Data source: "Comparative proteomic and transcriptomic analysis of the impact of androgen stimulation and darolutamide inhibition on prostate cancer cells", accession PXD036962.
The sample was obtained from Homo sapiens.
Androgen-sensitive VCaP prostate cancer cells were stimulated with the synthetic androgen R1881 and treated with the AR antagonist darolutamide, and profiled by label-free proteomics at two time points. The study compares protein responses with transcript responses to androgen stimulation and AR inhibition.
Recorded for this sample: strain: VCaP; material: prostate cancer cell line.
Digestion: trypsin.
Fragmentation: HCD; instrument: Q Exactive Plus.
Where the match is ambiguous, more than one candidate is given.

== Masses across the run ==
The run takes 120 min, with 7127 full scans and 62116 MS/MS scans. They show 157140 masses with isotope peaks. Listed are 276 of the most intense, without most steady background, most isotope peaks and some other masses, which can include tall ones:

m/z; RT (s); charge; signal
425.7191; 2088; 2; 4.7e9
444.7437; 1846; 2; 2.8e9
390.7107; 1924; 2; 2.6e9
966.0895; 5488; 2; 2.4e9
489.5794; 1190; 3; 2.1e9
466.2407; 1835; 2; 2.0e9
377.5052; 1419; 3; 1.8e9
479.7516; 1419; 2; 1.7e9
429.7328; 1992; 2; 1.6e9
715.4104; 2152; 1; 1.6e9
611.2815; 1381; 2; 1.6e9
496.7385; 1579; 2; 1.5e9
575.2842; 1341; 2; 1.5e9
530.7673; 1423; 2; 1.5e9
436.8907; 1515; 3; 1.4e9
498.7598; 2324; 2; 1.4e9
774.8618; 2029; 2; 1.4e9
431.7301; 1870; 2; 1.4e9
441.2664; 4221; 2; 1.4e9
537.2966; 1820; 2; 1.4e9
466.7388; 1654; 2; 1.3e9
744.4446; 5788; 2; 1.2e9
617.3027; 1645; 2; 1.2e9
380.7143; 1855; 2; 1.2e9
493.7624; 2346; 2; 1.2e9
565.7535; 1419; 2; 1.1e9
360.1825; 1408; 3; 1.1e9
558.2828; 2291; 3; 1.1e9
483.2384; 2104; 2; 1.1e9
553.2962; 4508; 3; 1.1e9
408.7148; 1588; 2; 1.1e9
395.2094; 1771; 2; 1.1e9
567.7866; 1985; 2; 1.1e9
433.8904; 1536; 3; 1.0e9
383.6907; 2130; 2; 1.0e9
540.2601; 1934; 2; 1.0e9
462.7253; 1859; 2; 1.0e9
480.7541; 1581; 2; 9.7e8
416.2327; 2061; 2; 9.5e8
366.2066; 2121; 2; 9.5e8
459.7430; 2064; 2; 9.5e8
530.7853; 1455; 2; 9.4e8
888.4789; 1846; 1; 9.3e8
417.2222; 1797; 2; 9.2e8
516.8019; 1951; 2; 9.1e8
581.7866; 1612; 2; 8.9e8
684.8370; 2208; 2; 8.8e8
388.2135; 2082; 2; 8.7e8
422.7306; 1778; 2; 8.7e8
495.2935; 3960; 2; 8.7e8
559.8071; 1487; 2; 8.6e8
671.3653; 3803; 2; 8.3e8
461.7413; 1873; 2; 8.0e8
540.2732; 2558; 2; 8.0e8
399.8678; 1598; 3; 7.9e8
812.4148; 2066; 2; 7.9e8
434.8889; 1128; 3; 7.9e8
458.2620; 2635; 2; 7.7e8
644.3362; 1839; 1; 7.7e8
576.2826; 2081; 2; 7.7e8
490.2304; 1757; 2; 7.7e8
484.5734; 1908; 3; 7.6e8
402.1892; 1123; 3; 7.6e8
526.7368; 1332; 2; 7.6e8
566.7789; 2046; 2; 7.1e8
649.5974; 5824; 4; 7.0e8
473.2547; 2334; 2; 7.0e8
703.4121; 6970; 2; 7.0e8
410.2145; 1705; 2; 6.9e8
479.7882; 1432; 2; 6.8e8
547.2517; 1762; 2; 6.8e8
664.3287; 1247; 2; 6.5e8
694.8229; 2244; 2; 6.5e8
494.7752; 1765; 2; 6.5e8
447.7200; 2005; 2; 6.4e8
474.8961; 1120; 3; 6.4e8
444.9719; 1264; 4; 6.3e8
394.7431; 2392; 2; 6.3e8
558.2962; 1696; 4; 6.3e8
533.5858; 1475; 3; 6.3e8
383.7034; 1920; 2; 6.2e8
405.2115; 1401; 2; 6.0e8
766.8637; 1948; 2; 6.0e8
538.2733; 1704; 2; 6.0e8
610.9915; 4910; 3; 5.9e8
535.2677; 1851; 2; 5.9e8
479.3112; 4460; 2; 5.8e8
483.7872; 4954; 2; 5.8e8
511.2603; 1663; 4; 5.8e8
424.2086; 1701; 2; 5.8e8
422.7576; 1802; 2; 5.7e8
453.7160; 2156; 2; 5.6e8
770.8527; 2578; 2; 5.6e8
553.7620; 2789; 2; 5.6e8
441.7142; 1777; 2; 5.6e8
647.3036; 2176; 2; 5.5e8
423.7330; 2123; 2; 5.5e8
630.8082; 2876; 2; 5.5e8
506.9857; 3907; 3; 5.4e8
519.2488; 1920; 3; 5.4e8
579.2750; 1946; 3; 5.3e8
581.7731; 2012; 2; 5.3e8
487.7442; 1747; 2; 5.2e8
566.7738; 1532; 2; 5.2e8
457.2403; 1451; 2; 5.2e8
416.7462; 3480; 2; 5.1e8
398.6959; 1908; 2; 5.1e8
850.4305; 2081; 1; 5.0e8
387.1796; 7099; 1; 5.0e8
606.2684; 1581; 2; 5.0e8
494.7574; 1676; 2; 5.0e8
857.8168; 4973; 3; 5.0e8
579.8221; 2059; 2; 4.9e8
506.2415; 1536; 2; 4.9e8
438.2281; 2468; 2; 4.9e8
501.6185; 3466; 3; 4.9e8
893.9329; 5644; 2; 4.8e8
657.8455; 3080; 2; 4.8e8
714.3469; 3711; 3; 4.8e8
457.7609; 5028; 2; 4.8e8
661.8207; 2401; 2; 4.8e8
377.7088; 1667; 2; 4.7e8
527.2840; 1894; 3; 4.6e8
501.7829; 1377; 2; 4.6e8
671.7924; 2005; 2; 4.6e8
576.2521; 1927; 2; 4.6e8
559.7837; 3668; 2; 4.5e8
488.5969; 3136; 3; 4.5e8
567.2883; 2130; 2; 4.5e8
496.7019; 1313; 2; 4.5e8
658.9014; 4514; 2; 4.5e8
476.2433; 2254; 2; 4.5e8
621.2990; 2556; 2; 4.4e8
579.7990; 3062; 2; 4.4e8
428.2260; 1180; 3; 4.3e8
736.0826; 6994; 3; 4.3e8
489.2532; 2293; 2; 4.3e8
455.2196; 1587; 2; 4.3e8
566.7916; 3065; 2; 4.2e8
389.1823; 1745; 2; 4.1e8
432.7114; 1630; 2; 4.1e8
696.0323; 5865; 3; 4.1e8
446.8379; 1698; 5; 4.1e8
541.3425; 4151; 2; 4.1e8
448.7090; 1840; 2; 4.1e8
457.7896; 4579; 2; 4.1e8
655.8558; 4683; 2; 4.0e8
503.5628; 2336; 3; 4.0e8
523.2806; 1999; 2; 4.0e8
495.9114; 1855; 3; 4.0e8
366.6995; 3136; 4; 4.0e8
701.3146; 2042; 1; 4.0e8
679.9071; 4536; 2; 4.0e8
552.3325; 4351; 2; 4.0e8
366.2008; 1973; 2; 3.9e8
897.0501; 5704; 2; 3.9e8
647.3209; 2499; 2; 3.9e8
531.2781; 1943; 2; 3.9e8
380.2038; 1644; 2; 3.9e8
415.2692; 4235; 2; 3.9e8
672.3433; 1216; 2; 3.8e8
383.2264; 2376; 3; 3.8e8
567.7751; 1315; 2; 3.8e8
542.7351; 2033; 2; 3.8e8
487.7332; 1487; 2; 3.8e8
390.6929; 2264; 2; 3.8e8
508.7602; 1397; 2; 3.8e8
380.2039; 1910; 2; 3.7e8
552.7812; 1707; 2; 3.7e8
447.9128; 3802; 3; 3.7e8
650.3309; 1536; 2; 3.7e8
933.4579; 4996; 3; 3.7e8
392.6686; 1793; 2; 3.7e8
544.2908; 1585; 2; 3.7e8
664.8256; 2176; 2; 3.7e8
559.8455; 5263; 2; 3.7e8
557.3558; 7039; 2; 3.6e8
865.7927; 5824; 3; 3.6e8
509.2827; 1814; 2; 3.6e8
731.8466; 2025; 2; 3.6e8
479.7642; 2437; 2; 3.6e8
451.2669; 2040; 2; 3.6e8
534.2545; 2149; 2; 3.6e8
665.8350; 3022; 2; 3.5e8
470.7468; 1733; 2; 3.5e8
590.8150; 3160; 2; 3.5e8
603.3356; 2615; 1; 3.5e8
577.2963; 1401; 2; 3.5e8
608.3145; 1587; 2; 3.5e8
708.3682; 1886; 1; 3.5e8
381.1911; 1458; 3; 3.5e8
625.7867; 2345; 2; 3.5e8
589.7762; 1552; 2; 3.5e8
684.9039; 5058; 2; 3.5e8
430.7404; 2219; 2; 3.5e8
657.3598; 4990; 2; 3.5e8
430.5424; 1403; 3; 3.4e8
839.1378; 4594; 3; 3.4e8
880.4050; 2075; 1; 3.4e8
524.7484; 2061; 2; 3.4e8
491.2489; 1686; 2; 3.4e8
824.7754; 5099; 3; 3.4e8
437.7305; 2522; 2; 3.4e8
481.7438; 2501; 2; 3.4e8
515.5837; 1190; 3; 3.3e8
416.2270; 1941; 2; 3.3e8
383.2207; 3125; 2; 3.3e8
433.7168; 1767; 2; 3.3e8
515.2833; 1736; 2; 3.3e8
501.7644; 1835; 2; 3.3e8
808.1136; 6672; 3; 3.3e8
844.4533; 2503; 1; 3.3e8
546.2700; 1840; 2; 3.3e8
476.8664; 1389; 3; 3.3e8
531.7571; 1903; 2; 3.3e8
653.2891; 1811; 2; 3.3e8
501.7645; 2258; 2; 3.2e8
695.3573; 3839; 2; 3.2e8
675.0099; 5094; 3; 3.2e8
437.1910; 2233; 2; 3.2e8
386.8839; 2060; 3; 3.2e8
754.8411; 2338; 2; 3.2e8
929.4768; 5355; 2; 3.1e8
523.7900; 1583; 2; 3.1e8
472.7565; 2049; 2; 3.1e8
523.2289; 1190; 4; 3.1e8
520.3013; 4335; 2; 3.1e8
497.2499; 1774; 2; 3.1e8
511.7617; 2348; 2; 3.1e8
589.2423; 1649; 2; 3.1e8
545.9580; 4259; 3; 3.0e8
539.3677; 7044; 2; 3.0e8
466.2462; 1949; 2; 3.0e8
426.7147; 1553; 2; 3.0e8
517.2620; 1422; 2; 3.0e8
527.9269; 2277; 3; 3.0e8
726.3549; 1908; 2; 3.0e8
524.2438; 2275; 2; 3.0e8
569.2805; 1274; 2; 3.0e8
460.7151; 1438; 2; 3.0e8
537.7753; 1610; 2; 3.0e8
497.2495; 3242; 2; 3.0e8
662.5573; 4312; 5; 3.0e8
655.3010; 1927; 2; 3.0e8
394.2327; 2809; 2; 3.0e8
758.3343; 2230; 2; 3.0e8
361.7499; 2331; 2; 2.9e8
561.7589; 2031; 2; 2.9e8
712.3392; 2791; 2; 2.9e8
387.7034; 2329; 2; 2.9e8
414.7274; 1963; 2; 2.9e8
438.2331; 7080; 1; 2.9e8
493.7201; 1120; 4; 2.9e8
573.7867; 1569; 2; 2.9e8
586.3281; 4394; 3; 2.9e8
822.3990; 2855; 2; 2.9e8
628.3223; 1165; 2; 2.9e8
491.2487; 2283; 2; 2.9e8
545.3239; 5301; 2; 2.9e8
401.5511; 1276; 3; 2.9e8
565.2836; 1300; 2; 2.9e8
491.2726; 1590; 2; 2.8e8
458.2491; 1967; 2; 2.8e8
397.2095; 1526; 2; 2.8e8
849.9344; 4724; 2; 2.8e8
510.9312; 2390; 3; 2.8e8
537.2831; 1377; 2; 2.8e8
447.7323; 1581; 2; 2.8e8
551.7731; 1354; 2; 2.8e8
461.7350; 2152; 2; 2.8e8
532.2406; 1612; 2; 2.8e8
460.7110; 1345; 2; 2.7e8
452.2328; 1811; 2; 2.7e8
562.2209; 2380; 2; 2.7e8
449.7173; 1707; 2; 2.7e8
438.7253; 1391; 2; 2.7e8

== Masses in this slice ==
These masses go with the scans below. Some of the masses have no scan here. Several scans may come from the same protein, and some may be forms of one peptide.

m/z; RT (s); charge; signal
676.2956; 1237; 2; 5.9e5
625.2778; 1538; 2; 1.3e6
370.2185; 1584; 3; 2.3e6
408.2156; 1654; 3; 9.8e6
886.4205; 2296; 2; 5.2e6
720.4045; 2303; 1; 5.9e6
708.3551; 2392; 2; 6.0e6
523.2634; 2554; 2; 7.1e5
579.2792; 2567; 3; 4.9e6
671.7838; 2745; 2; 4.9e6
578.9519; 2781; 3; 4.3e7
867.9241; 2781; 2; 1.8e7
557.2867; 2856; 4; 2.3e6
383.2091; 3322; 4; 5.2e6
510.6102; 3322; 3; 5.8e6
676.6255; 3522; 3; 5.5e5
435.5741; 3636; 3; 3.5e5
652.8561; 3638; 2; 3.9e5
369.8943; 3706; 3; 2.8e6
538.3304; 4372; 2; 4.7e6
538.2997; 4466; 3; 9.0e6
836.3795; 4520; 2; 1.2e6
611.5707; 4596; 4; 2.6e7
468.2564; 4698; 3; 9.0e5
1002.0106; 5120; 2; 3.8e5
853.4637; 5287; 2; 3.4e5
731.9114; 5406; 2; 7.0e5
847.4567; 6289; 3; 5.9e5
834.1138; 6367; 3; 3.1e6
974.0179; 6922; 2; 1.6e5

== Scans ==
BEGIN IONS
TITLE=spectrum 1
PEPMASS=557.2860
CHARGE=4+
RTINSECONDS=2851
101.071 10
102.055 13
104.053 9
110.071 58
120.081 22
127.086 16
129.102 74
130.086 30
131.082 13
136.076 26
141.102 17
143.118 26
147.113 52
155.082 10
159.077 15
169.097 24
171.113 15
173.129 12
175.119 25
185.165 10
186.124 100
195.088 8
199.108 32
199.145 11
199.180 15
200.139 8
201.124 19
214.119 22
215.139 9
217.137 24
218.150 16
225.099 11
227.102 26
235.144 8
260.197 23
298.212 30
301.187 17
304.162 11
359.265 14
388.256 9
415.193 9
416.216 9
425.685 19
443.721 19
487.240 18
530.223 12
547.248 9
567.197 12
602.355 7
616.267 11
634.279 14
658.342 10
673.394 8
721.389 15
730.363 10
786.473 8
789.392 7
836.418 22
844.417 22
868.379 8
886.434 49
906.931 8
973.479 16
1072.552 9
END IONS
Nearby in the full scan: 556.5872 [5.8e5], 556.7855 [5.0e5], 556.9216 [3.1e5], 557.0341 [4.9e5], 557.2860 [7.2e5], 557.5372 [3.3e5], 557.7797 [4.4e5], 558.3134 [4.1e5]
Marked peaks: none
Assignment: unassigned

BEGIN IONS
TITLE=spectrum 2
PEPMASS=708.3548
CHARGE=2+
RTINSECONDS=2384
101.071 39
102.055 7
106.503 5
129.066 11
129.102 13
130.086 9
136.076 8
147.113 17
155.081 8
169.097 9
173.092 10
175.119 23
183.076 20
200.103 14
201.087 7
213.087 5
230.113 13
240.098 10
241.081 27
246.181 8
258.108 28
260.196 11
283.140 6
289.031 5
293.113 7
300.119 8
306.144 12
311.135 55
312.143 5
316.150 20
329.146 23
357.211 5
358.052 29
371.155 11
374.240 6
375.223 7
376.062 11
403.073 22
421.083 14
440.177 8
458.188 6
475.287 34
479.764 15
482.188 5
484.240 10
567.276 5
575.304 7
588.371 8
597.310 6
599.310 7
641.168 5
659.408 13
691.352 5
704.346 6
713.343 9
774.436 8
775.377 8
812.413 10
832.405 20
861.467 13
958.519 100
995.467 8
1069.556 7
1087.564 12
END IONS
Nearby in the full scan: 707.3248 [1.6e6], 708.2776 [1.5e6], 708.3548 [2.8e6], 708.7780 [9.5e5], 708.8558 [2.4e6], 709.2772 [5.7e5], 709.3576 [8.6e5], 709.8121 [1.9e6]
Marked peaks:
- y1+, 147.11
- y2+, 246.18
- y3+, 374.24
- y4+, 475.29
- y5+, 588.37
- y6+, 659.41
- y7+, 774.44
- y8+, 861.47
- y9+, 958.52
- y9++, 479.76
- y10+, 1087.56
- b2+, 201.09
- b3+, 329.15
- b4+, 458.19
- y1-H2O+, 129.10
- y1-NH3+, 130.09
- y3-NH3+, 357.21
- y10-H2O+, 1069.56
- y11-H2O++, 599.31
- b2-H2O+, 183.08
- b3-H2O+, 311.14
- b4-H2O+, 440.18
- a1+, 102.06
- a2+, 173.09
- internal AQ, 200.10
- internal TQ, 230.11
- internal QE-H2O, 240.10
- internal QE, 258.11
- internal PSD, 300.12
- internal PSDA, 371.16
- internal PSDAI, 484.24
- immonium Q, 101.07
Assignment: EAQEPSDAITQVK 99%
Protein: Brefeldin A-inhibited guanine nucleotide-exchange protein 3 (ARFGEF3, Q5TH69)

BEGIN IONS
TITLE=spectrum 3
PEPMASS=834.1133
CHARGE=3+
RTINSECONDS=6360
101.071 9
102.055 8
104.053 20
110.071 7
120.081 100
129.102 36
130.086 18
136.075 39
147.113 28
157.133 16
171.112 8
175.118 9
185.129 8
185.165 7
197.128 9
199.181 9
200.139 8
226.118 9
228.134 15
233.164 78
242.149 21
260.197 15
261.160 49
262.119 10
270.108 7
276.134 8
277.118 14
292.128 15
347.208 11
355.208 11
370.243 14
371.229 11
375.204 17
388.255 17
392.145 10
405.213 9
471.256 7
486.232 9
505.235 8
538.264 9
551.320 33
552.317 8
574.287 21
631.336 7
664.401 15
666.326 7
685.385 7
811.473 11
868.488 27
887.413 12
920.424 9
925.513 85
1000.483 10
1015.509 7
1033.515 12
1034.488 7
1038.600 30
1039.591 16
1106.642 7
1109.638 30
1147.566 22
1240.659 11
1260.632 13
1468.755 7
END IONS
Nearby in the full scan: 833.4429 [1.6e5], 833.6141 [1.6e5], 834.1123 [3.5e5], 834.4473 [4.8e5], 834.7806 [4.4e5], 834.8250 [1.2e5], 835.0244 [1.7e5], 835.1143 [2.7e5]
Marked peaks:
- y1+, 147.11
- y2+, 260.20
- y3+, 388.26
- y4+, 551.32
- y5+, 664.40
- y6+, 811.47
- y7+, 868.49
- y8+, 925.51
- y9+, 1038.60
- y10+, 1109.64
- y11+, 1240.66
- b2+, 261.16
- b4+, 505.24
- b8+, 920.42
- b9+, 1033.52
- b10+, 1147.57
- b10++, 574.29
- b11+, 1260.63
- y1-H2O+, 129.10
- y1-NH3+, 130.09
- y3-H2O+, 370.24
- y3-NH3+, 371.23
- b9-H2O+, 1015.51
- a2+, 233.16
- internal AL-CO, 157.13
- internal LG, 171.11
- internal AL, 185.13
- internal LN-CO, 200.14
- internal LN, 228.13
- internal QL, 242.15
- internal GGF, 262.12
- internal FE, 277.12
- internal YQ, 292.13
- internal LGGF, 375.20
- internal FED, 392.15
- internal LYQ, 405.21
- internal DKLN, 471.26
- immonium Q, 101.07
- immonium E, 102.06
- immonium M, 104.05
- immonium F, 120.08
- immonium Y, 136.08
Assignment: LFEDATDKLNLMALGGFLYQLK 99%
Protein: Brefeldin A-inhibited guanine nucleotide-exchange protein 3 (ARFGEF3, Q5TH69)

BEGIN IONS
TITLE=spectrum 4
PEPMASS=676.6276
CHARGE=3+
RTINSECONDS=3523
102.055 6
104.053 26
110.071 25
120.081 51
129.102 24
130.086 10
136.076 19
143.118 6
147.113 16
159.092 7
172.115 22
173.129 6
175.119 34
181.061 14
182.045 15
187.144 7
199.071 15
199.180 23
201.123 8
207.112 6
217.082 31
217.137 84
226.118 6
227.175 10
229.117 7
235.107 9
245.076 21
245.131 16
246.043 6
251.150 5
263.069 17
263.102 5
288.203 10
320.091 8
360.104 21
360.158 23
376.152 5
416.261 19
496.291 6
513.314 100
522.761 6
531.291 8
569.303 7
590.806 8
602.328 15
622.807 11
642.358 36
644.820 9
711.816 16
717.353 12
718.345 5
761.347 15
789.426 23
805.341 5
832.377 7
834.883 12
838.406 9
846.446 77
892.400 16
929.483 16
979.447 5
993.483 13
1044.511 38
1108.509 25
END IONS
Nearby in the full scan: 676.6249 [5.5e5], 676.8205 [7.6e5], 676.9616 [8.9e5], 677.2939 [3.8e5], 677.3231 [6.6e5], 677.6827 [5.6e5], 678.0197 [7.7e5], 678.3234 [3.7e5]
Marked peaks:
- y1+, 175.12
- y2+, 288.20
- y3+, 416.26
- y4+, 531.29
- y5+, 602.33
- y6+, 717.35
- y7+, 832.38
- y8+, 979.45
- y12++, 711.82
- y13++, 761.35
- y14++, 834.88
- y15++, 892.40
- b2+, 245.08
- b3+, 360.10
- a2+, 217.08
- immonium E, 102.06
- immonium F, 120.08
Assignment: DEDFVGRDDFDDADQLR 99%
Protein: NEDD4 family-interacting protein 1 (NDFIP1, Q9BT67)

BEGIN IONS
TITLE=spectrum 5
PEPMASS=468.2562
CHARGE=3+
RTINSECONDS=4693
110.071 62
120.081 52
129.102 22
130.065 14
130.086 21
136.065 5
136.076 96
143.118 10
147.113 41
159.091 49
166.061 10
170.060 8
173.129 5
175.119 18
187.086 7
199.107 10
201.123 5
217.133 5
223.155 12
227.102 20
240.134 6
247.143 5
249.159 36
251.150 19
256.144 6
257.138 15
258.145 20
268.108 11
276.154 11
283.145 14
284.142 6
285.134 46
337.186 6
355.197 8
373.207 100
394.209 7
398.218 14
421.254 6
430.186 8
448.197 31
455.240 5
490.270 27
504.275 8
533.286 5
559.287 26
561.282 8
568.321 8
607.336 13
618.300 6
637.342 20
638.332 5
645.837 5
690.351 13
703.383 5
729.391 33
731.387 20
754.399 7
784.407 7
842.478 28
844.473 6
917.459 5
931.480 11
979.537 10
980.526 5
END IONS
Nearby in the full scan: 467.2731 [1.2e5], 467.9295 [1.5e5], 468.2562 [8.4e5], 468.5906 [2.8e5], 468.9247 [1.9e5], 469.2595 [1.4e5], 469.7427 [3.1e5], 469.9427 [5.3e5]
Marked peaks:
- y1+, 147.11
- y2+, 276.15
- y3+, 373.21
- y4+, 559.29
- y6+, 729.39
- y7+, 842.48
- y8+, 979.54
- y8++, 490.27
- b4+, 561.28
- b6+, 731.39
- b7+, 844.47
- y1-H2O+, 129.10
- y1-NH3+, 130.09
- y2-H2O+, 258.15
- y3-H2O+, 355.20
- a2+, 249.16
- a4+, 533.29
- internal PE-CO, 199.11
- internal HL-CO, 223.16
- internal PE, 227.10
- internal HL, 251.15
- internal FH-CO, 257.14
- internal FH, 285.13
- internal FHL, 398.22
- internal HLGI, 421.25
- internal YFH, 448.20
- internal FHLG, 455.24
- immonium H, 110.07
- immonium F, 120.08
- immonium Y, 136.08
- immonium W, 159.09
Assignment: LYFHLGIWPEK 99%
Protein: F-box only protein 21 (FBXO21, O94952)

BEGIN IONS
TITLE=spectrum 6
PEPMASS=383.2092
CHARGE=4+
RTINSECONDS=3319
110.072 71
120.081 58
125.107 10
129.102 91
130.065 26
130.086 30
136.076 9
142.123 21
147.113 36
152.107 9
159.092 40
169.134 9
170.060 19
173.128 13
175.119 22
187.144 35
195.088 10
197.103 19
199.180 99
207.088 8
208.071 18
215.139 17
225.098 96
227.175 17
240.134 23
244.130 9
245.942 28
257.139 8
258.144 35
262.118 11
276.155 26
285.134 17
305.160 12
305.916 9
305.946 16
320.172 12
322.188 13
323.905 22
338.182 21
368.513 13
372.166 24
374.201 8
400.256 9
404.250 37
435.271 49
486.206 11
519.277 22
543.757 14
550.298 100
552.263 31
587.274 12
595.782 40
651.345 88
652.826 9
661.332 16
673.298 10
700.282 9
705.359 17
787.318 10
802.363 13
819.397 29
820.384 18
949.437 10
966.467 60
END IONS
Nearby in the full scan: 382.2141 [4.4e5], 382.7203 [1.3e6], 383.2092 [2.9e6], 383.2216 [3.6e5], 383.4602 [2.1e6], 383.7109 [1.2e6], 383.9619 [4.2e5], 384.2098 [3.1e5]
Marked peaks:
- y1+, 147.11
- y2+, 276.16
- y3+, 404.25
- y4+, 519.28
- y5+, 705.36
- y6+, 819.40
- y7+, 966.47
- y8++, 552.26
- y8+++, 368.51
- y9++, 595.78
- b2+, 227.18
- y1-H2O+, 129.10
- y1-NH3+, 130.09
- y2-H2O+, 258.14
- y7-NH3+, 949.44
- y8-NH3++, 543.76
- y9-NH3++, 587.27
- a2+, 199.18
- internal SH-CO, 197.10
- internal SH-H2O, 207.09
- internal SH, 225.10
- internal DK, 244.13
- internal HF-CO, 257.14
- internal FN, 262.12
- internal HF, 285.13
- internal LSH-H2O, 320.17
- internal LSH, 338.18
- internal SHF, 372.17
- internal SHFN, 486.21
- immonium H, 110.07
- immonium F, 120.08
- immonium W, 159.09
Assignment: ILLSHFNWDKEK 99%
Protein: E3 ubiquitin-protein ligase ARIH1 (ARIH1, Q9Y4X5)

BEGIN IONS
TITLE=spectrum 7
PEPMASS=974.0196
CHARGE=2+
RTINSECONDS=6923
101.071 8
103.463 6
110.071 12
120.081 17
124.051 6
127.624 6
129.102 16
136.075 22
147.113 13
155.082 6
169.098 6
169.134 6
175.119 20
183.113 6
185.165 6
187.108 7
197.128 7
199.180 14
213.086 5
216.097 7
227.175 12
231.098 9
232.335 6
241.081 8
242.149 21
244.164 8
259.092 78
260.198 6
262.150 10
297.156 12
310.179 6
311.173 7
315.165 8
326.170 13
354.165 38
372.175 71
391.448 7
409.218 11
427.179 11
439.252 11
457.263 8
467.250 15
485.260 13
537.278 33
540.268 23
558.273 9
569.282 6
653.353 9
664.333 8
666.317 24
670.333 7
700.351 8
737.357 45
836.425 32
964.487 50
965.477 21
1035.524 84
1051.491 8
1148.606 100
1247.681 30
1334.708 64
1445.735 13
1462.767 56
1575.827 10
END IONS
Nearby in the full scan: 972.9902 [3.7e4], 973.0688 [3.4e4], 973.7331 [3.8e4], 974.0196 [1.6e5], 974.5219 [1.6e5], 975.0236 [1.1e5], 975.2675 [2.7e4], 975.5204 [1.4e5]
Marked peaks:
- y1+, 175.12
- y2+, 262.15
- y3+, 409.22
- y4+, 537.28
- y5+, 666.32
- y6+, 737.36
- y7+, 836.43
- y8+, 964.49
- y9+, 1035.52
- y10+, 1148.61
- y11+, 1247.68
- y12+, 1334.71
- y13+, 1462.77
- b2+, 259.09
- b3+, 372.18
- b4+, 485.26
- b6+, 700.35
- y13-NH3+, 1445.74
- b2-H2O+, 241.08
- b3-H2O+, 354.17
- b4-H2O+, 467.25
- a2+, 231.10
- a4+, 457.26
- internal SV-H2O, 169.10
- internal SV, 187.11
- internal LI-CO, 199.18
- internal QS, 216.10
- internal LI, 227.18
- internal IQ, 242.15
- internal QSV-H2O, 297.16
- internal QSV, 315.17
- immonium Q, 101.07
- immonium F, 120.08
Assignment: EELIQSVLAQVAEQFSR 90%
Protein: High affinity cGMP-specific 3',5'-cyclic phosphodiesterase 9A (PDE9A, O76083)

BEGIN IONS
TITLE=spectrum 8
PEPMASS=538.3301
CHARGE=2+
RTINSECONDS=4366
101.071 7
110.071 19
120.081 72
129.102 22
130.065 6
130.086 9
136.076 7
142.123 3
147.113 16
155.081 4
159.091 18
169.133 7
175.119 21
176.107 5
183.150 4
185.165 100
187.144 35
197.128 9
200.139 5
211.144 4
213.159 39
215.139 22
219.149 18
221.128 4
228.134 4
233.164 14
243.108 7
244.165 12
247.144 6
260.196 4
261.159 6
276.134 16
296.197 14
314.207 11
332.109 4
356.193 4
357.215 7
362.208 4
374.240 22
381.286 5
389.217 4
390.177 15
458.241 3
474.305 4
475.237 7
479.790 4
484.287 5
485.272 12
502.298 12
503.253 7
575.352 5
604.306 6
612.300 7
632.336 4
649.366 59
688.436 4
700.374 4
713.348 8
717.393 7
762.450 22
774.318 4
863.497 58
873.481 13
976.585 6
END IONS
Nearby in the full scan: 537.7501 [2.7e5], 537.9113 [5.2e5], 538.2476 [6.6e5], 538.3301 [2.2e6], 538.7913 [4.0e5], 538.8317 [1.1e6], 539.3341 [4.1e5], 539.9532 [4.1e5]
Marked peaks:
- y1+, 147.11
- y2+, 260.20
- y3+, 374.24
- y4+, 502.30
- y5+, 649.37
- y6+, 762.45
- y7+, 863.50
- y8+, 976.59
- b2+, 213.16
- b3+, 314.21
- y1-H2O+, 129.10
- y1-NH3+, 130.09
- y3-NH3+, 357.22
- y4-H2O+, 484.29
- y4-NH3+, 485.27
- y5-NH3+, 632.34
- y8-H2O++, 479.79
- b3-H2O+, 296.20
- a2+, 185.17
- internal LT-CO, 187.14
- internal LT-H2O, 197.13
- internal NI-CO, 200.14
- internal LT, 215.14
- internal NI, 228.13
- internal LF-CO, 233.16
- internal QN, 243.11
- internal LF, 261.16
- internal FQ, 276.13
- internal QNI, 356.19
- internal TLF, 362.21
- internal LFQ, 389.22
- internal FQN, 390.18
- immonium Q, 101.07
- immonium F, 120.08
Assignment: VLTLFQNIK 99%
Protein: Armadillo repeat-containing protein 10 (ARMC10, Q8N2F6)

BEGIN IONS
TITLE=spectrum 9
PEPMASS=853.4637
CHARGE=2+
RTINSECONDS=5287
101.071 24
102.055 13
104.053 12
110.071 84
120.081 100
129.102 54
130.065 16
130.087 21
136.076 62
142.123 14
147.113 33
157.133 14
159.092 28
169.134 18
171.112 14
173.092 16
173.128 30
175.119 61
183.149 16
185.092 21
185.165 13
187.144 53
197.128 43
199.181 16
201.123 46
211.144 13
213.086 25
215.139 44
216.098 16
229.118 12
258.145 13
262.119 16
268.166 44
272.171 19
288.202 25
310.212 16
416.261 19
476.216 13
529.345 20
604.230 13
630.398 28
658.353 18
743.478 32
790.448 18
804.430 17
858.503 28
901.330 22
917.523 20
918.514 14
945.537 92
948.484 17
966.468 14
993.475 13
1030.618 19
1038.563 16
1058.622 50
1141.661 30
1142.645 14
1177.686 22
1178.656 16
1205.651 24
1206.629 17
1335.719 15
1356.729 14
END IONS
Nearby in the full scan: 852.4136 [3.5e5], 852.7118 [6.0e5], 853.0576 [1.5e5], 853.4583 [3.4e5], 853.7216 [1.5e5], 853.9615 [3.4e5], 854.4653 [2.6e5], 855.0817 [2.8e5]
Marked peaks:
- y1+, 175.12
- y2+, 288.20
- y3+, 416.26
- y4+, 529.35
- y5+, 630.40
- y6+, 743.48
- y7+, 858.50
- y8+, 945.54
- y9+, 1058.62
- y10+, 1205.65
- b2+, 173.09
- y10-CH4SO+, 1141.66
- y11-H2O++, 658.35
- b3-H2O+, 268.17
- internal LSQM[+15.9949], 476.22
- immonium Q, 101.07
- immonium M, 104.05
Assignment: ATLSQM[+15.9949]LSDLTLQLR 99%
Protein: Brefeldin A-inhibited guanine nucleotide-exchange protein 3 (ARFGEF3, Q5TH69)

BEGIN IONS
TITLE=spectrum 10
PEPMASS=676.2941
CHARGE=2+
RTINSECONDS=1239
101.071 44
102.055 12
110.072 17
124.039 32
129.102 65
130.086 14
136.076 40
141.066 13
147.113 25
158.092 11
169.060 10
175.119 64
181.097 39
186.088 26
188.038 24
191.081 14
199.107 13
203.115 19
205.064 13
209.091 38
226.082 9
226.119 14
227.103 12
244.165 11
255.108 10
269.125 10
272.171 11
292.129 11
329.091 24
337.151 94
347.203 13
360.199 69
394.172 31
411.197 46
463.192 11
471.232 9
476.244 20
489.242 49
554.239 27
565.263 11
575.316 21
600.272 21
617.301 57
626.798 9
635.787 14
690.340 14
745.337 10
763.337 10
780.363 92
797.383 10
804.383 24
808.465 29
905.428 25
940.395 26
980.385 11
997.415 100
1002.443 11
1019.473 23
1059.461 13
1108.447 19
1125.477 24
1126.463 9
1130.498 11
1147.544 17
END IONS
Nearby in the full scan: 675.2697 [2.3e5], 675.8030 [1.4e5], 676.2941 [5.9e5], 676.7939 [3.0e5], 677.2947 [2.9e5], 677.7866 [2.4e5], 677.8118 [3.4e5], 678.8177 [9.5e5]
Marked peaks:
- y1+, 175.12
- y3+, 360.20
- y4+, 489.24
- y5+, 617.30
- y6+, 780.36
- y7+, 940.40
- y8+, 997.42
- y9+, 1125.48
- b2+, 227.10
- y1-NH3+, 158.09
- y4-H2O+, 471.23
- y5-NH3+, 600.27
- y6-NH3+, 763.34
- y8-NH3+, 980.39
- y9-NH3+, 1108.45
- y9-H2O++, 554.24
- b2-H2O+, 209.09
- b3-H2O+, 337.15
- b4-H2O+, 394.17
- a1+, 102.06
- a2+, 199.11
- internal QG, 186.09
- internal PQ, 226.12
- internal YQ, 292.13
- immonium Q, 101.07
- immonium Y, 136.08
Assignment: EPQGC[+57.0215]YQEGQR 90%
Protein: High affinity cGMP-specific 3',5'-cyclic phosphodiesterase 9A (PDE9A, O76083)

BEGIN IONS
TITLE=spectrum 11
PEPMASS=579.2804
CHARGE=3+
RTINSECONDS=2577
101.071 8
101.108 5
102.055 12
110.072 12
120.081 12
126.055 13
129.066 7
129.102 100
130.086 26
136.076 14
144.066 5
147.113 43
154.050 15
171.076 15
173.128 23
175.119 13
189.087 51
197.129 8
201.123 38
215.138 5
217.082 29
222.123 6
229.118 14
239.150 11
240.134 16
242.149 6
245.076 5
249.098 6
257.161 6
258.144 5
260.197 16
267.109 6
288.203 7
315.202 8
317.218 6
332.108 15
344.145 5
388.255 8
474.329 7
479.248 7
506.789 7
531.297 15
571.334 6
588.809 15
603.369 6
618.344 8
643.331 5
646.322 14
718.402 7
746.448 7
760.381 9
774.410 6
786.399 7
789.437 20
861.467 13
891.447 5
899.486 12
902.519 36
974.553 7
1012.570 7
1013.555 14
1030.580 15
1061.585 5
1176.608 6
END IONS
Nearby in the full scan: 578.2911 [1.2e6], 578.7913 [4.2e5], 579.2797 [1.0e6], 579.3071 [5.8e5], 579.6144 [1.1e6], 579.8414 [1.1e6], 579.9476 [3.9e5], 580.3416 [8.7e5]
Marked peaks:
- y1+, 147.11
- y2+, 260.20
- y3+, 317.22
- y4+, 388.26
- y6+, 618.34
- y8+, 861.47
- y9+, 974.55
- y10+, 1061.59
- y10++, 531.30
- y11+, 1176.61
- y11++, 588.81
- y12++, 646.32
- y14++, 760.38
- b2+, 217.08
- b3+, 332.11
- y1-H2O+, 129.10
- y1-NH3+, 130.09
- a2+, 189.09
- internal AGI, 242.15
- internal DLD, 344.15
- immonium K, 101.11
- immonium E, 102.06
Assignment: SEDLDN[+0.9840]SIDKTEAGIK 99%
Protein: Structural maintenance of chromosomes protein 3 (SMC3, Q9UQE7)

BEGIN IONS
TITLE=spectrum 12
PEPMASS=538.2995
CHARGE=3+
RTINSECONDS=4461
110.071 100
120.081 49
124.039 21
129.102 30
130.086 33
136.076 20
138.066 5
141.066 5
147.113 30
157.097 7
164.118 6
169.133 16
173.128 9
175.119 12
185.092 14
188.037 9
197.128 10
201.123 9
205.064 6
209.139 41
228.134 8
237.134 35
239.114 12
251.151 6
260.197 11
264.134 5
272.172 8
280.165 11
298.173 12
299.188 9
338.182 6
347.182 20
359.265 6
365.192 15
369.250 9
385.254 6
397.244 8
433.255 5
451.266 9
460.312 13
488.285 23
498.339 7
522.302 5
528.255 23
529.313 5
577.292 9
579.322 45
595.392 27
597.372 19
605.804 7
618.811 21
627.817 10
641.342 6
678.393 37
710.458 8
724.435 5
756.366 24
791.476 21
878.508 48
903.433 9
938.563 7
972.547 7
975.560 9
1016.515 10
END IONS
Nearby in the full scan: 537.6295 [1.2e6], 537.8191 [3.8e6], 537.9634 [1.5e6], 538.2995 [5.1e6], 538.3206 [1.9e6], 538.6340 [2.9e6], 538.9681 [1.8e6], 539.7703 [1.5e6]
Marked peaks:
- y1+, 147.11
- y2+, 260.20
- y3+, 359.27
- y4+, 460.31
- y5+, 597.37
- y5++, 299.19
- y6+, 710.46
- y8+, 972.55
- b2+, 237.13
- b3+, 365.19
- b4+, 528.26
- b5+, 641.34
- b6+, 756.37
- b7+, 903.43
- b8+, 1016.52
- b9++, 577.29
- b10++, 627.82
- y1-H2O+, 129.10
- y1-NH3+, 130.09
- b3-H2O+, 347.18
- b10-H2O++, 618.81
- a2+, 209.14
- internal TV-CO, 173.13
- internal TV, 201.12
- internal VQ, 228.13
- internal HT, 239.11
- internal LH, 251.15
- internal HTV, 338.18
- internal LHTV, 451.27
- immonium H, 110.07
- immonium F, 120.08
- immonium Y, 136.08
Assignment: HVQYLDFLHTVIK 99%
Protein: Inositol 1,4,5-trisphosphate-gated calcium channel ITPR3 (ITPR3, Q14573)
Probable second peptide in the scan: VPSLVGSFIR, charge 2, m/z 537.82; its peaks: y1+ 175.12, b2+ 197.13, b4+ 397.24, y4+ 522.30, y5+ 579.32, y6+ 678.39, y7+ 791.48, y8+ 878.51, y9+ 975.56

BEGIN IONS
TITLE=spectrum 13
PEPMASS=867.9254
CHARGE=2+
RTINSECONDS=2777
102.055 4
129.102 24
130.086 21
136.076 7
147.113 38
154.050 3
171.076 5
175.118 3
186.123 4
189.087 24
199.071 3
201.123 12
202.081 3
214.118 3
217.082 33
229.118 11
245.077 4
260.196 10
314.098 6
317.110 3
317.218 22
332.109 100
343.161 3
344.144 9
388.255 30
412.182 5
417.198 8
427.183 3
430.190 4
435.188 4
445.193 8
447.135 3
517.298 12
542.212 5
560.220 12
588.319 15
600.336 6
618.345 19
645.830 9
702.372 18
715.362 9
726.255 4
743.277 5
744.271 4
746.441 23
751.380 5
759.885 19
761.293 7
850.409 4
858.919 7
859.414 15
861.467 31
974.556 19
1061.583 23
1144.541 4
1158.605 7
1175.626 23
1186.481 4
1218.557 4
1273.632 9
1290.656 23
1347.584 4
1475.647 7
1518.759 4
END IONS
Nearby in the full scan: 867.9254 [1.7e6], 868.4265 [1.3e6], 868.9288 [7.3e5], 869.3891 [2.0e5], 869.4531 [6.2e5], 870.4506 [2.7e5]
Against scan 11, this peptide measures about 0.98 Da lighter. The peaks in common include scan 11's y1+, y2+, y3+, y4+, y6+, y8+, y9+ and y10+. Moved by the same mass, divided by the ion's charge: that scan's y11+ to 1175.63, y11++ to 588.32, y12++ to 645.83, y14++ to 759.89.
Marked peaks:
- y1+, 147.11
- y2+, 260.20
- y3+, 317.22
- y4+, 388.26
- y5+, 517.30
- y6+, 618.35
- y7+, 746.44
- y8+, 861.47
- y9+, 974.56
- y10+, 1061.58
- y11+, 1175.63
- y11++, 588.32
- y12+, 1290.66
- y12++, 645.83
- y13++, 702.37
- y14+, 1518.76
- y14++, 759.89
- b2+, 217.08
- b3+, 332.11
- b4+, 445.19
- b5+, 560.22
- b7+, 761.29
- b11+, 1218.56
- b12+, 1347.58
- b14+, 1475.65
- y1-H2O+, 129.10
- y1-NH3+, 130.09
- y6-H2O+, 600.34
- y11-NH3+, 1158.61
- y12-NH3+, 1273.63
- y14-NH3++, 751.38
- b2-H2O+, 199.07
- b3-H2O+, 314.10
- b4-H2O+, 427.18
- b5-H2O+, 542.21
- b7-H2O+, 743.28
- b7-NH3+, 744.27
- a2+, 189.09
- a4+, 417.20
- precursor-H2O++, 858.92
- precursor-NH3++, 859.41
- internal SI, 201.12
- internal NS, 202.08
- internal DL, 229.12
- internal ED, 245.08
- internal DNS, 317.11
- internal LDN, 343.16
- internal DLD, 344.14
- internal LDNS, 430.19
- immonium E, 102.06
Assignment: SEDLDNSIDKTEAGIK 99%
Protein: Structural maintenance of chromosomes protein 3 (SMC3, Q9UQE7)

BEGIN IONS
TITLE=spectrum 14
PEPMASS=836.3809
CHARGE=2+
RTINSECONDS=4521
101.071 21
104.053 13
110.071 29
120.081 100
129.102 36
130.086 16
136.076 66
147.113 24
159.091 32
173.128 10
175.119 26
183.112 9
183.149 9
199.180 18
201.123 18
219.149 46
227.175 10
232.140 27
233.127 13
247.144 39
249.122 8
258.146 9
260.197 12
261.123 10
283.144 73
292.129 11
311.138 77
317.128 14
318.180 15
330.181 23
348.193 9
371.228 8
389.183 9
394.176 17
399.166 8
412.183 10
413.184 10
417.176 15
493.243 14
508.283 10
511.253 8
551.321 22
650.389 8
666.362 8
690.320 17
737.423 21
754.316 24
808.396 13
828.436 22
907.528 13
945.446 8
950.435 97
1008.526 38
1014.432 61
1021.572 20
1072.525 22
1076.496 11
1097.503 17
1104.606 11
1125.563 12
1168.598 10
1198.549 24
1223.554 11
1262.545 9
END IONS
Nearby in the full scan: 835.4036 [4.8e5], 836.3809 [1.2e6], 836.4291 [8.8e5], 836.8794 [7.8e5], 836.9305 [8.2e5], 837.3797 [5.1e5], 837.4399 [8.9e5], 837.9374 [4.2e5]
Marked peaks:
- y1+, 175.12
- y2+, 232.14
- y6+, 754.32
- y8+, 1014.43
- y10+, 1262.55
- b2+, 311.14
- b4+, 511.25
- y6-CH4SO+, 690.32
- y8-CH4SO+, 950.44
- y9-CH4SO+, 1097.50
- y10-CH4SO+, 1198.55
- b4-H2O+, 493.24
- a2+, 283.14
- internal FVT-H2O, 330.18
- internal FVT, 348.19
- immonium M, 104.05
- immonium F, 120.08
- immonium Y, 136.08
Assignment: YFVTFPYPYM[+15.9949]N[+0.9840]GR 95%
Protein: Leucine--tRNA ligase, cytoplasmic (LARS1, Q9P2J5)

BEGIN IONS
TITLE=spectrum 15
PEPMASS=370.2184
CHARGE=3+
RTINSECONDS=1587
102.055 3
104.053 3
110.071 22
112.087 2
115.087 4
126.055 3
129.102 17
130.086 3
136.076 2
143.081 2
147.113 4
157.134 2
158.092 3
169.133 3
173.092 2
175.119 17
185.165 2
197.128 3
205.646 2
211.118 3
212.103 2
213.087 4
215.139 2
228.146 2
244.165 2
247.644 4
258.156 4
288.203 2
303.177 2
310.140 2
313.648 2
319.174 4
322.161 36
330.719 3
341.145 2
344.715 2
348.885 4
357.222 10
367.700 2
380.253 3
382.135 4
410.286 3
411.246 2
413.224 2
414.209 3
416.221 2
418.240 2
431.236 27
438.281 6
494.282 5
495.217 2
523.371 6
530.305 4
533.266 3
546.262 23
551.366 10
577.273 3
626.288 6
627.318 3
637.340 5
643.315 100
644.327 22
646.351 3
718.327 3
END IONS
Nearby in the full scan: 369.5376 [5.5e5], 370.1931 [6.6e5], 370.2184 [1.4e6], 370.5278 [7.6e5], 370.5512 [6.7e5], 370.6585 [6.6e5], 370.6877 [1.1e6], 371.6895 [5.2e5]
Marked peaks:
- y1+, 175.12
- y3++, 211.12
- b2+, 228.15
- b4+, 438.28
- b5+, 551.37
- b6++, 344.72
- y1-NH3+, 158.09
- y2-CH4SO+, 258.16
- y3-CH4SO+, 357.22
- y4-CH4SO+, 494.28
- a4+, 410.29
- a5+, 523.37
- precursor-CH4SO+++, 348.89
- immonium M, 104.05
- immonium H, 110.07
- immonium R-NH3, 112.09
Assignment: ARPLLHVM[+15.9949]R 95%
Protein: Brefeldin A-inhibited guanine nucleotide-exchange protein 3 (ARFGEF3, Q5TH69)

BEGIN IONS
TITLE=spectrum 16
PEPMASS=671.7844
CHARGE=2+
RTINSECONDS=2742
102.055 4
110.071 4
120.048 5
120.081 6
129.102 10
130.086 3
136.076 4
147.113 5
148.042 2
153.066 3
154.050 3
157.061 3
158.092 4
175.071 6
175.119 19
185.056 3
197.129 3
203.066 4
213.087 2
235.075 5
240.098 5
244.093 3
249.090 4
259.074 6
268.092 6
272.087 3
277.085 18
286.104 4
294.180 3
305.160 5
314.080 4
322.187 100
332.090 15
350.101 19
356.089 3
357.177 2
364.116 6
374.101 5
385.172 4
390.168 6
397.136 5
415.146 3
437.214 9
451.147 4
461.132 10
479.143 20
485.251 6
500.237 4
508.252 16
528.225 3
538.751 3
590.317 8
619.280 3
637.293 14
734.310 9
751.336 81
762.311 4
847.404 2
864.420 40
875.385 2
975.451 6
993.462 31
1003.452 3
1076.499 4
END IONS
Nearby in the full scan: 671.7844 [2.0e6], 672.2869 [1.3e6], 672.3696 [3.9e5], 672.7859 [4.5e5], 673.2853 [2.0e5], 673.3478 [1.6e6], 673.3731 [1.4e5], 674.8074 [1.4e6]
Marked peaks:
- y1+, 175.12
- y2+, 322.19
- y3+, 437.21
- y4+, 508.25
- y5+, 637.29
- y6+, 751.34
- y7+, 864.42
- y8+, 993.46
- b2+, 203.07
- b3+, 350.10
- b4+, 479.14
- y1-NH3+, 158.09
- y2-NH3+, 305.16
- y5-H2O+, 619.28
- y6-NH3+, 734.31
- y8-H2O+, 975.45
- y9-CH4SO+, 1076.50
- b2-H2O+, 185.06
- b3-CH4SO+, 286.10
- b3-H2O+, 332.09
- b4-CH4SO+, 415.15
- b4-H2O+, 461.13
- a2+, 175.07
- a4+, 451.15
- internal SM[+15.9949], 235.08
- internal NE, 244.09
- internal M[+15.9949]E-CO, 249.09
- internal M[+15.9949]E-H2O, 259.07
- internal M[+15.9949]E, 277.09
- internal EIN, 357.18
- internal SM[+15.9949]E, 364.12
- internal M[+15.9949]EI, 390.17
- immonium E, 102.06
- immonium F, 120.08
Assignment: DSM[+15.9949]EINEADFR 99%
Protein: Brefeldin A-inhibited guanine nucleotide-exchange protein 3 (ARFGEF3, Q5TH69)

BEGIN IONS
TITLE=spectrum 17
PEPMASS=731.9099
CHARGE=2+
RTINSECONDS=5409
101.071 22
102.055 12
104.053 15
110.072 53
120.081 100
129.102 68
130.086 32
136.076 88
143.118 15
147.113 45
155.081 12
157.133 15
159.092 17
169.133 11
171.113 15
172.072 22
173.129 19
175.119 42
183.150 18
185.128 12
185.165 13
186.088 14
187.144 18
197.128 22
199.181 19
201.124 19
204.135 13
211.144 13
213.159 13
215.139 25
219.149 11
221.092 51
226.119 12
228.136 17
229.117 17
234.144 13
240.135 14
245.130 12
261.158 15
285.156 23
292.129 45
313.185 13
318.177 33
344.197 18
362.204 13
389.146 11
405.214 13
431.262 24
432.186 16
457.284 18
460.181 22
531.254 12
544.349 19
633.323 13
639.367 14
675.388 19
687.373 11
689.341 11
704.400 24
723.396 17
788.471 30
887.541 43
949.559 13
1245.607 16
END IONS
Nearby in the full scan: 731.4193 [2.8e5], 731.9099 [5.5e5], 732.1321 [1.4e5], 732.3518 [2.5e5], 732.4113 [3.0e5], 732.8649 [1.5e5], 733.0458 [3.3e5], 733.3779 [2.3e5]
Marked peaks:
- y1+, 147.11
- y2+, 261.16
- y3+, 318.18
- y4+, 431.26
- y5+, 544.35
- y6+, 675.39
- y7+, 788.47
- y8+, 887.54
- b2+, 221.09
- b3+, 292.13
- y1-H2O+, 129.10
- y1-NH3+, 130.09
- b5-NH3+, 460.18
- precursor-NH3++, 723.40
- internal ANV, 285.16
- internal NVV, 313.19
- internal VIML, 457.28
- immonium M, 104.05
- immonium Y, 136.08
Assignment: YGAANVVIMLIGNK 99%
Protein: Ras-related protein Rab-19 (RAB19, A4D1S5)

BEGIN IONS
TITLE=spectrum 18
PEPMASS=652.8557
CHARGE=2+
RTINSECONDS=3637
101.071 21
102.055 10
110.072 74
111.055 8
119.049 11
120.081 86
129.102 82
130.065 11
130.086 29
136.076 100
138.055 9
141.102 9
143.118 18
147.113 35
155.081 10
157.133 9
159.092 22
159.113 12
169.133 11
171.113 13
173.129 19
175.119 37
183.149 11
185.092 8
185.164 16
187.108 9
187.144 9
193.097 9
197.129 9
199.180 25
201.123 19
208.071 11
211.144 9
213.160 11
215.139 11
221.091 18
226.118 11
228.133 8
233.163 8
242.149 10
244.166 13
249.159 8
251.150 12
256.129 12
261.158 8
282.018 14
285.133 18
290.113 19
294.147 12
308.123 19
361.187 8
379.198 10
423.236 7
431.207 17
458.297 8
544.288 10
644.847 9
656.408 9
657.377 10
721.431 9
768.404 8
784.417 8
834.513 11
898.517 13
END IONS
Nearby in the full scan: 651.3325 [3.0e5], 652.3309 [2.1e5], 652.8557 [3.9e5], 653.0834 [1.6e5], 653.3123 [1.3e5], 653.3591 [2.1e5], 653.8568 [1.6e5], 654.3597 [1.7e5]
Marked peaks:
- y1+, 147.11
- y2+, 294.15
- y3+, 431.21
- y4+, 544.29
- y5+, 657.38
- y7+, 898.52
- b2+, 221.09
- b3+, 308.12
- y1-H2O+, 129.10
- y1-NH3+, 130.09
- y6-CH4SO+, 721.43
- y6-NH3+, 768.40
- y7-CH4SO+, 834.51
- b3-H2O+, 290.11
- a2+, 193.10
- immonium Q, 101.07
- immonium H, 110.07
- immonium Y, 136.08
Assignment: YGSVIQLLHM[+15.9949]K 99%
Protein: Inositol 1,4,5-trisphosphate-gated calcium channel ITPR3 (ITPR3, Q14573)

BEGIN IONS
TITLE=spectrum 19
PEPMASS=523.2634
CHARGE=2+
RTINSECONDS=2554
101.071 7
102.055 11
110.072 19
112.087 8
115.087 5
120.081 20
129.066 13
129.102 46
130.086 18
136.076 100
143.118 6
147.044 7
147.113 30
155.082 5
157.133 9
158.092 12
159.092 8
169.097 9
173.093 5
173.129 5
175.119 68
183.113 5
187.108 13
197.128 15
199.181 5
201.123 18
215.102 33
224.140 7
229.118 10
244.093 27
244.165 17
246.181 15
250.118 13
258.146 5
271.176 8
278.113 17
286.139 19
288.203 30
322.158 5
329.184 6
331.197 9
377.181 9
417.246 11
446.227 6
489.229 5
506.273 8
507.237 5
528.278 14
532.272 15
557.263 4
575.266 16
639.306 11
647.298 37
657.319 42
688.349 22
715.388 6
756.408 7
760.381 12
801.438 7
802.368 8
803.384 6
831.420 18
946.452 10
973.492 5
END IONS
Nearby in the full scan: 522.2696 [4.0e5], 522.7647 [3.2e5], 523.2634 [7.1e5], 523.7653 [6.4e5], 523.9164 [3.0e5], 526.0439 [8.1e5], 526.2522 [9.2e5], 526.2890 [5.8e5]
Marked peaks:
- y1+, 175.12
- y2+, 288.20
- y3+, 417.25
- y4+, 532.27
- y5+, 647.30
- y6+, 760.38
- y7+, 831.42
- y8+, 946.45
- b2+, 215.10
- b3+, 286.14
- y1-NH3+, 158.09
- y2-NH3+, 271.18
- a2+, 187.11
- a3+, 258.15
- immonium E, 102.06
- immonium R-NH3, 112.09
Assignment: VDALN[+0.9840]DEIR 99%
Protein: Structural maintenance of chromosomes protein 3 (SMC3, Q9UQE7)

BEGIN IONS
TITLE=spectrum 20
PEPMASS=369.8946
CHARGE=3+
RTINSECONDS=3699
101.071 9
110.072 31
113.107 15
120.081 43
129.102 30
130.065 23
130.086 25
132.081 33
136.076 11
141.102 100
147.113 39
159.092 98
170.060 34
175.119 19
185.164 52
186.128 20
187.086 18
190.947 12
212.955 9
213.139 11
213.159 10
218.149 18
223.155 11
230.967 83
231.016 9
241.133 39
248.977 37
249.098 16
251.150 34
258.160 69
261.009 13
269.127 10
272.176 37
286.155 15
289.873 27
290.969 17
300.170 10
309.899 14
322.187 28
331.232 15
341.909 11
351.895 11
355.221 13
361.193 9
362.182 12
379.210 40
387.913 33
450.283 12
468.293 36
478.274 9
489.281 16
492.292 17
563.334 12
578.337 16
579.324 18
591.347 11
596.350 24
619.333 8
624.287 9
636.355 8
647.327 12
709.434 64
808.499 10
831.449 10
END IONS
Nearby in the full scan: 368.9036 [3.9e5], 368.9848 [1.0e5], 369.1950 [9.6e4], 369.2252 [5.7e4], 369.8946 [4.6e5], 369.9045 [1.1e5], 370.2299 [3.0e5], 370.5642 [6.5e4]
Marked peaks:
- y1+, 147.11
- y2+, 218.15
- y3+, 331.23
- y4+, 468.29
- y5+, 596.35
- y6+, 709.43
- y6++, 355.22
- y7+, 808.50
- b2+, 300.17
- y1-H2O+, 129.10
- y1-NH3+, 130.09
- y4-H2O+, 450.28
- y5-NH3+, 579.32
- y8-NH3++, 489.28
- a2+, 272.18
- internal HLA, 322.19
- internal LQH, 379.21
- internal VLQH, 478.27
- internal LQHL, 492.29
- immonium Q, 101.07
- immonium H, 110.07
- immonium W, 159.09
Assignment: IWVLQHLAK 99%
Protein: Protein prenyltransferase alpha subunit repeat-containing protein 1 (PTAR1, Q7Z6K3)

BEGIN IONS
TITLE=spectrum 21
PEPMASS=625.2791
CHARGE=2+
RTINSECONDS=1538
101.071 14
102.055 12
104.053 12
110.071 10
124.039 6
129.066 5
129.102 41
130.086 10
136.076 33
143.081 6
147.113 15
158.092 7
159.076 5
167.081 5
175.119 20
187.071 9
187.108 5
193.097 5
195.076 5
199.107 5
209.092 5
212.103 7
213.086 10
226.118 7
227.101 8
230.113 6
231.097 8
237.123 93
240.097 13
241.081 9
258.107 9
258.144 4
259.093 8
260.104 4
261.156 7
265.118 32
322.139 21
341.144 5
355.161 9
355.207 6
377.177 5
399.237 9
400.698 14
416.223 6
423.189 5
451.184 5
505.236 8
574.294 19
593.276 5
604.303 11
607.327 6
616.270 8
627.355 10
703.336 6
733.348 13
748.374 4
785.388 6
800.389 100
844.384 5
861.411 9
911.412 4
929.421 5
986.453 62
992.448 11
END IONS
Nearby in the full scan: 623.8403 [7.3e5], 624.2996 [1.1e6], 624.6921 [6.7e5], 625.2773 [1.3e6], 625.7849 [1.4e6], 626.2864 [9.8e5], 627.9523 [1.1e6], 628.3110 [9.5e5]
Marked peaks:
- y1+, 175.12
- y3+, 377.18
- y4+, 505.24
- y5+, 604.30
- y6+, 733.35
- y7+, 861.41
- y8+, 992.45
- b2+, 258.11
- y1-NH3+, 158.09
- y7-NH3+, 844.38
- b2-H2O+, 240.10
- b2-NH3+, 241.08
- a1+, 101.07
- a2+, 230.11
- precursor-H2O++, 616.27
- immonium E, 102.06
- immonium M, 104.05
Assignment: QEMQEVQS[+27.9949]SR 45%; else QEMQEVQSS[+27.9949]R 45%
The fragments leave the site open.
Protein: Heterogeneous nuclear ribonucleoproteins A2/B1 (HNRNPA2B1, P22626)

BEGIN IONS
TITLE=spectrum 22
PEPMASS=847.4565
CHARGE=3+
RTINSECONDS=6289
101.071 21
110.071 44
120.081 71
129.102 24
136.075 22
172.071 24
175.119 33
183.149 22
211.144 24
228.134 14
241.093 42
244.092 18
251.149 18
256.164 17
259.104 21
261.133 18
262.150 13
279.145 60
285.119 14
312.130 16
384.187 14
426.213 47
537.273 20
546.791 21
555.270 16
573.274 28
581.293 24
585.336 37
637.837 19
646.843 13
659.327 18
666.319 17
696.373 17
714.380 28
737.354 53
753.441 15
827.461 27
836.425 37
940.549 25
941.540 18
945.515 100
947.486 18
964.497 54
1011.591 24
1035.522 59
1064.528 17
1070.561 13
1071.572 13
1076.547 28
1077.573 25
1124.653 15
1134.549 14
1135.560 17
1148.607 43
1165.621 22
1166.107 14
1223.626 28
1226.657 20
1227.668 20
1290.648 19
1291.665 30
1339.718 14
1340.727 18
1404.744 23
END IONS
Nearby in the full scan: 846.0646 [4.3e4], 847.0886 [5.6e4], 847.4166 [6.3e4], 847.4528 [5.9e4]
Marked peaks:
- y1+, 175.12
- y2+, 262.15
- y4+, 537.27
- y5+, 666.32
- y6+, 737.35
- y7+, 836.43
- y9+, 1035.52
- y10+, 1148.61
- b2+, 211.14
- b7++, 426.21
- b8+, 964.50
- b9+, 1077.57
- b11++, 646.84
- b12++, 696.37
- b8-NH3+, 947.49
- b11-H2O++, 637.84
- a2+, 183.15
- immonium Q, 101.07
- immonium F, 120.08
Assignment: IPPEREELIQSVLAQVAEQFSR picked at isotope +1 99%
Protein: High affinity cGMP-specific 3',5'-cyclic phosphodiesterase 9A (PDE9A, O76083)

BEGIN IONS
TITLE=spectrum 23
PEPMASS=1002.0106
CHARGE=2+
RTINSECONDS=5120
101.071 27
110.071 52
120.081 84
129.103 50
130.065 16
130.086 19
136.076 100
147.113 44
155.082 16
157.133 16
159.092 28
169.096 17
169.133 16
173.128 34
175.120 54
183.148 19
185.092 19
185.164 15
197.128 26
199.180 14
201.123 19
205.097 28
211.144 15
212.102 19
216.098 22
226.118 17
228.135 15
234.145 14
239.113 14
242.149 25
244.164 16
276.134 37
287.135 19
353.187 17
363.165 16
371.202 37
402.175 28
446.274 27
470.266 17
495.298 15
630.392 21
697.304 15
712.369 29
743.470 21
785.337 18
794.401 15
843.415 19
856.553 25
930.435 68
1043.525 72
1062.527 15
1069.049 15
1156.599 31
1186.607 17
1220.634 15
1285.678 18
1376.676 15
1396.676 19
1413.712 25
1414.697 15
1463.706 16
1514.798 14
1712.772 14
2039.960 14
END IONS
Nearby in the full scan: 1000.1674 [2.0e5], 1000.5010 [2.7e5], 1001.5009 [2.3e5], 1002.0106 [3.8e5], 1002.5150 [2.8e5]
Marked peaks:
- y1+, 147.11
- y2+, 234.15
- y3+, 371.20
- y4+, 470.27
- y7+, 712.37
- y8+, 843.42
- y9+, 930.44
- y10+, 1043.53
- y11+, 1156.60
- y13+, 1413.71
- b2+, 205.10
- b3+, 276.13
- b4+, 363.17
- y1-H2O+, 129.10
- y1-NH3+, 130.09
- y3-H2O+, 353.19
- y13-NH3+, 1396.68
- internal ASQ, 287.14
- immonium Q, 101.07
- immonium H, 110.07
- immonium F, 120.08
Assignment: GFASQVEQLISMGANVHSK 99%
Protein: 3'-5' RNA helicase YTHDC2 (YTHDC2, Q9H6S0)

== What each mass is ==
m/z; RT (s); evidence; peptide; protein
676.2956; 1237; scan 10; EPQGC[+57.0215]YQEGQR; PDE9A
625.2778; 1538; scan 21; QEMQEVQS[+27.9949]SR (site uncertain); HNRNPA2B1
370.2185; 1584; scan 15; ARPLLHVM[+15.9949]R; ARFGEF3
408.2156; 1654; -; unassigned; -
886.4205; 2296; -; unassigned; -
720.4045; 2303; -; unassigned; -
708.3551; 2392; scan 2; EAQEPSDAITQVK; ARFGEF3
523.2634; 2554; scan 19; VDALN[+0.9840]DEIR; SMC3
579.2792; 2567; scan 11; SEDLDN[+0.9840]SIDKTEAGIK; SMC3
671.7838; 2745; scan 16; DSM[+15.9949]EINEADFR; ARFGEF3
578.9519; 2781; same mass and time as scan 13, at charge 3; SEDLDNSIDKTEAGIK; SMC3
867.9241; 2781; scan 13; SEDLDNSIDKTEAGIK; SMC3
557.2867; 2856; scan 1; unassigned; -
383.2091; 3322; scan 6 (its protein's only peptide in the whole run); ILLSHFNWDKEK; ARIH1 (rests on one peptide)
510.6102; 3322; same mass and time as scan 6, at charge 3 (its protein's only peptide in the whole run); ILLSHFNWDKEK; ARIH1 (rests on one peptide)
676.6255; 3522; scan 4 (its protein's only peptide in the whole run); DEDFVGRDDFDDADQLR; NDFIP1 (rests on one peptide)
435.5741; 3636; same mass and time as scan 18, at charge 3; YGSVIQLLHM[+15.9949]K; ITPR3
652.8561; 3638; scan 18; YGSVIQLLHM[+15.9949]K; ITPR3
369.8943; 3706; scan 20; IWVLQHLAK; PTAR1
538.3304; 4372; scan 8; VLTLFQNIK; ARMC10
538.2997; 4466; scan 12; HVQYLDFLHTVIK; ITPR3
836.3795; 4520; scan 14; YFVTFPYPYM[+15.9949]N[+0.9840]GR; LARS1
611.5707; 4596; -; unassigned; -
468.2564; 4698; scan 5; LYFHLGIWPEK; FBXO21
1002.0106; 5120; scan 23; GFASQVEQLISMGANVHSK; YTHDC2
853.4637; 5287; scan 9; ATLSQM[+15.9949]LSDLTLQLR; ARFGEF3
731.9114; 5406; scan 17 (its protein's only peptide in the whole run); YGAANVVIMLIGNK; RAB19 (rests on one peptide)
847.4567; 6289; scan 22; IPPEREELIQSVLAQVAEQFSR picked at isotope +1; PDE9A
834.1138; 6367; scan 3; LFEDATDKLNLMALGGFLYQLK; ARFGEF3
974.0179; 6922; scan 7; EELIQSVLAQVAEQFSR; PDE9A

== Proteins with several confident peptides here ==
- Scans 2, 3, 9, 15 and 16: 5 peptides of Brefeldin A-inhibited guanine nucleotide-exchange protein 3 (ARFGEF3, Q5TH69). These scans cover residues 161-175, 470-480, 955-967, 1124-1145 and 1197-1205 of its 2177 residues.
- Scans 7, 10 and 22: 3 peptides of High affinity cGMP-specific 3',5'-cyclic phosphodiesterase 9A (PDE9A, O76083). These scans cover residues 134-166 of its 593 residues.
- Scans 11, 13 and 19: 2 peptides of Structural maintenance of chromosomes protein 3 (SMC3, Q9UQE7). These scans cover residues 797-805 and 880-895 of its 1217 residues.
- Scans 12 and 18: 2 peptides of Inositol 1,4,5-trisphosphate-gated calcium channel ITPR3 (ITPR3, Q14573). These scans cover residues 118-128 and 1296-1308 of its 2671 residues.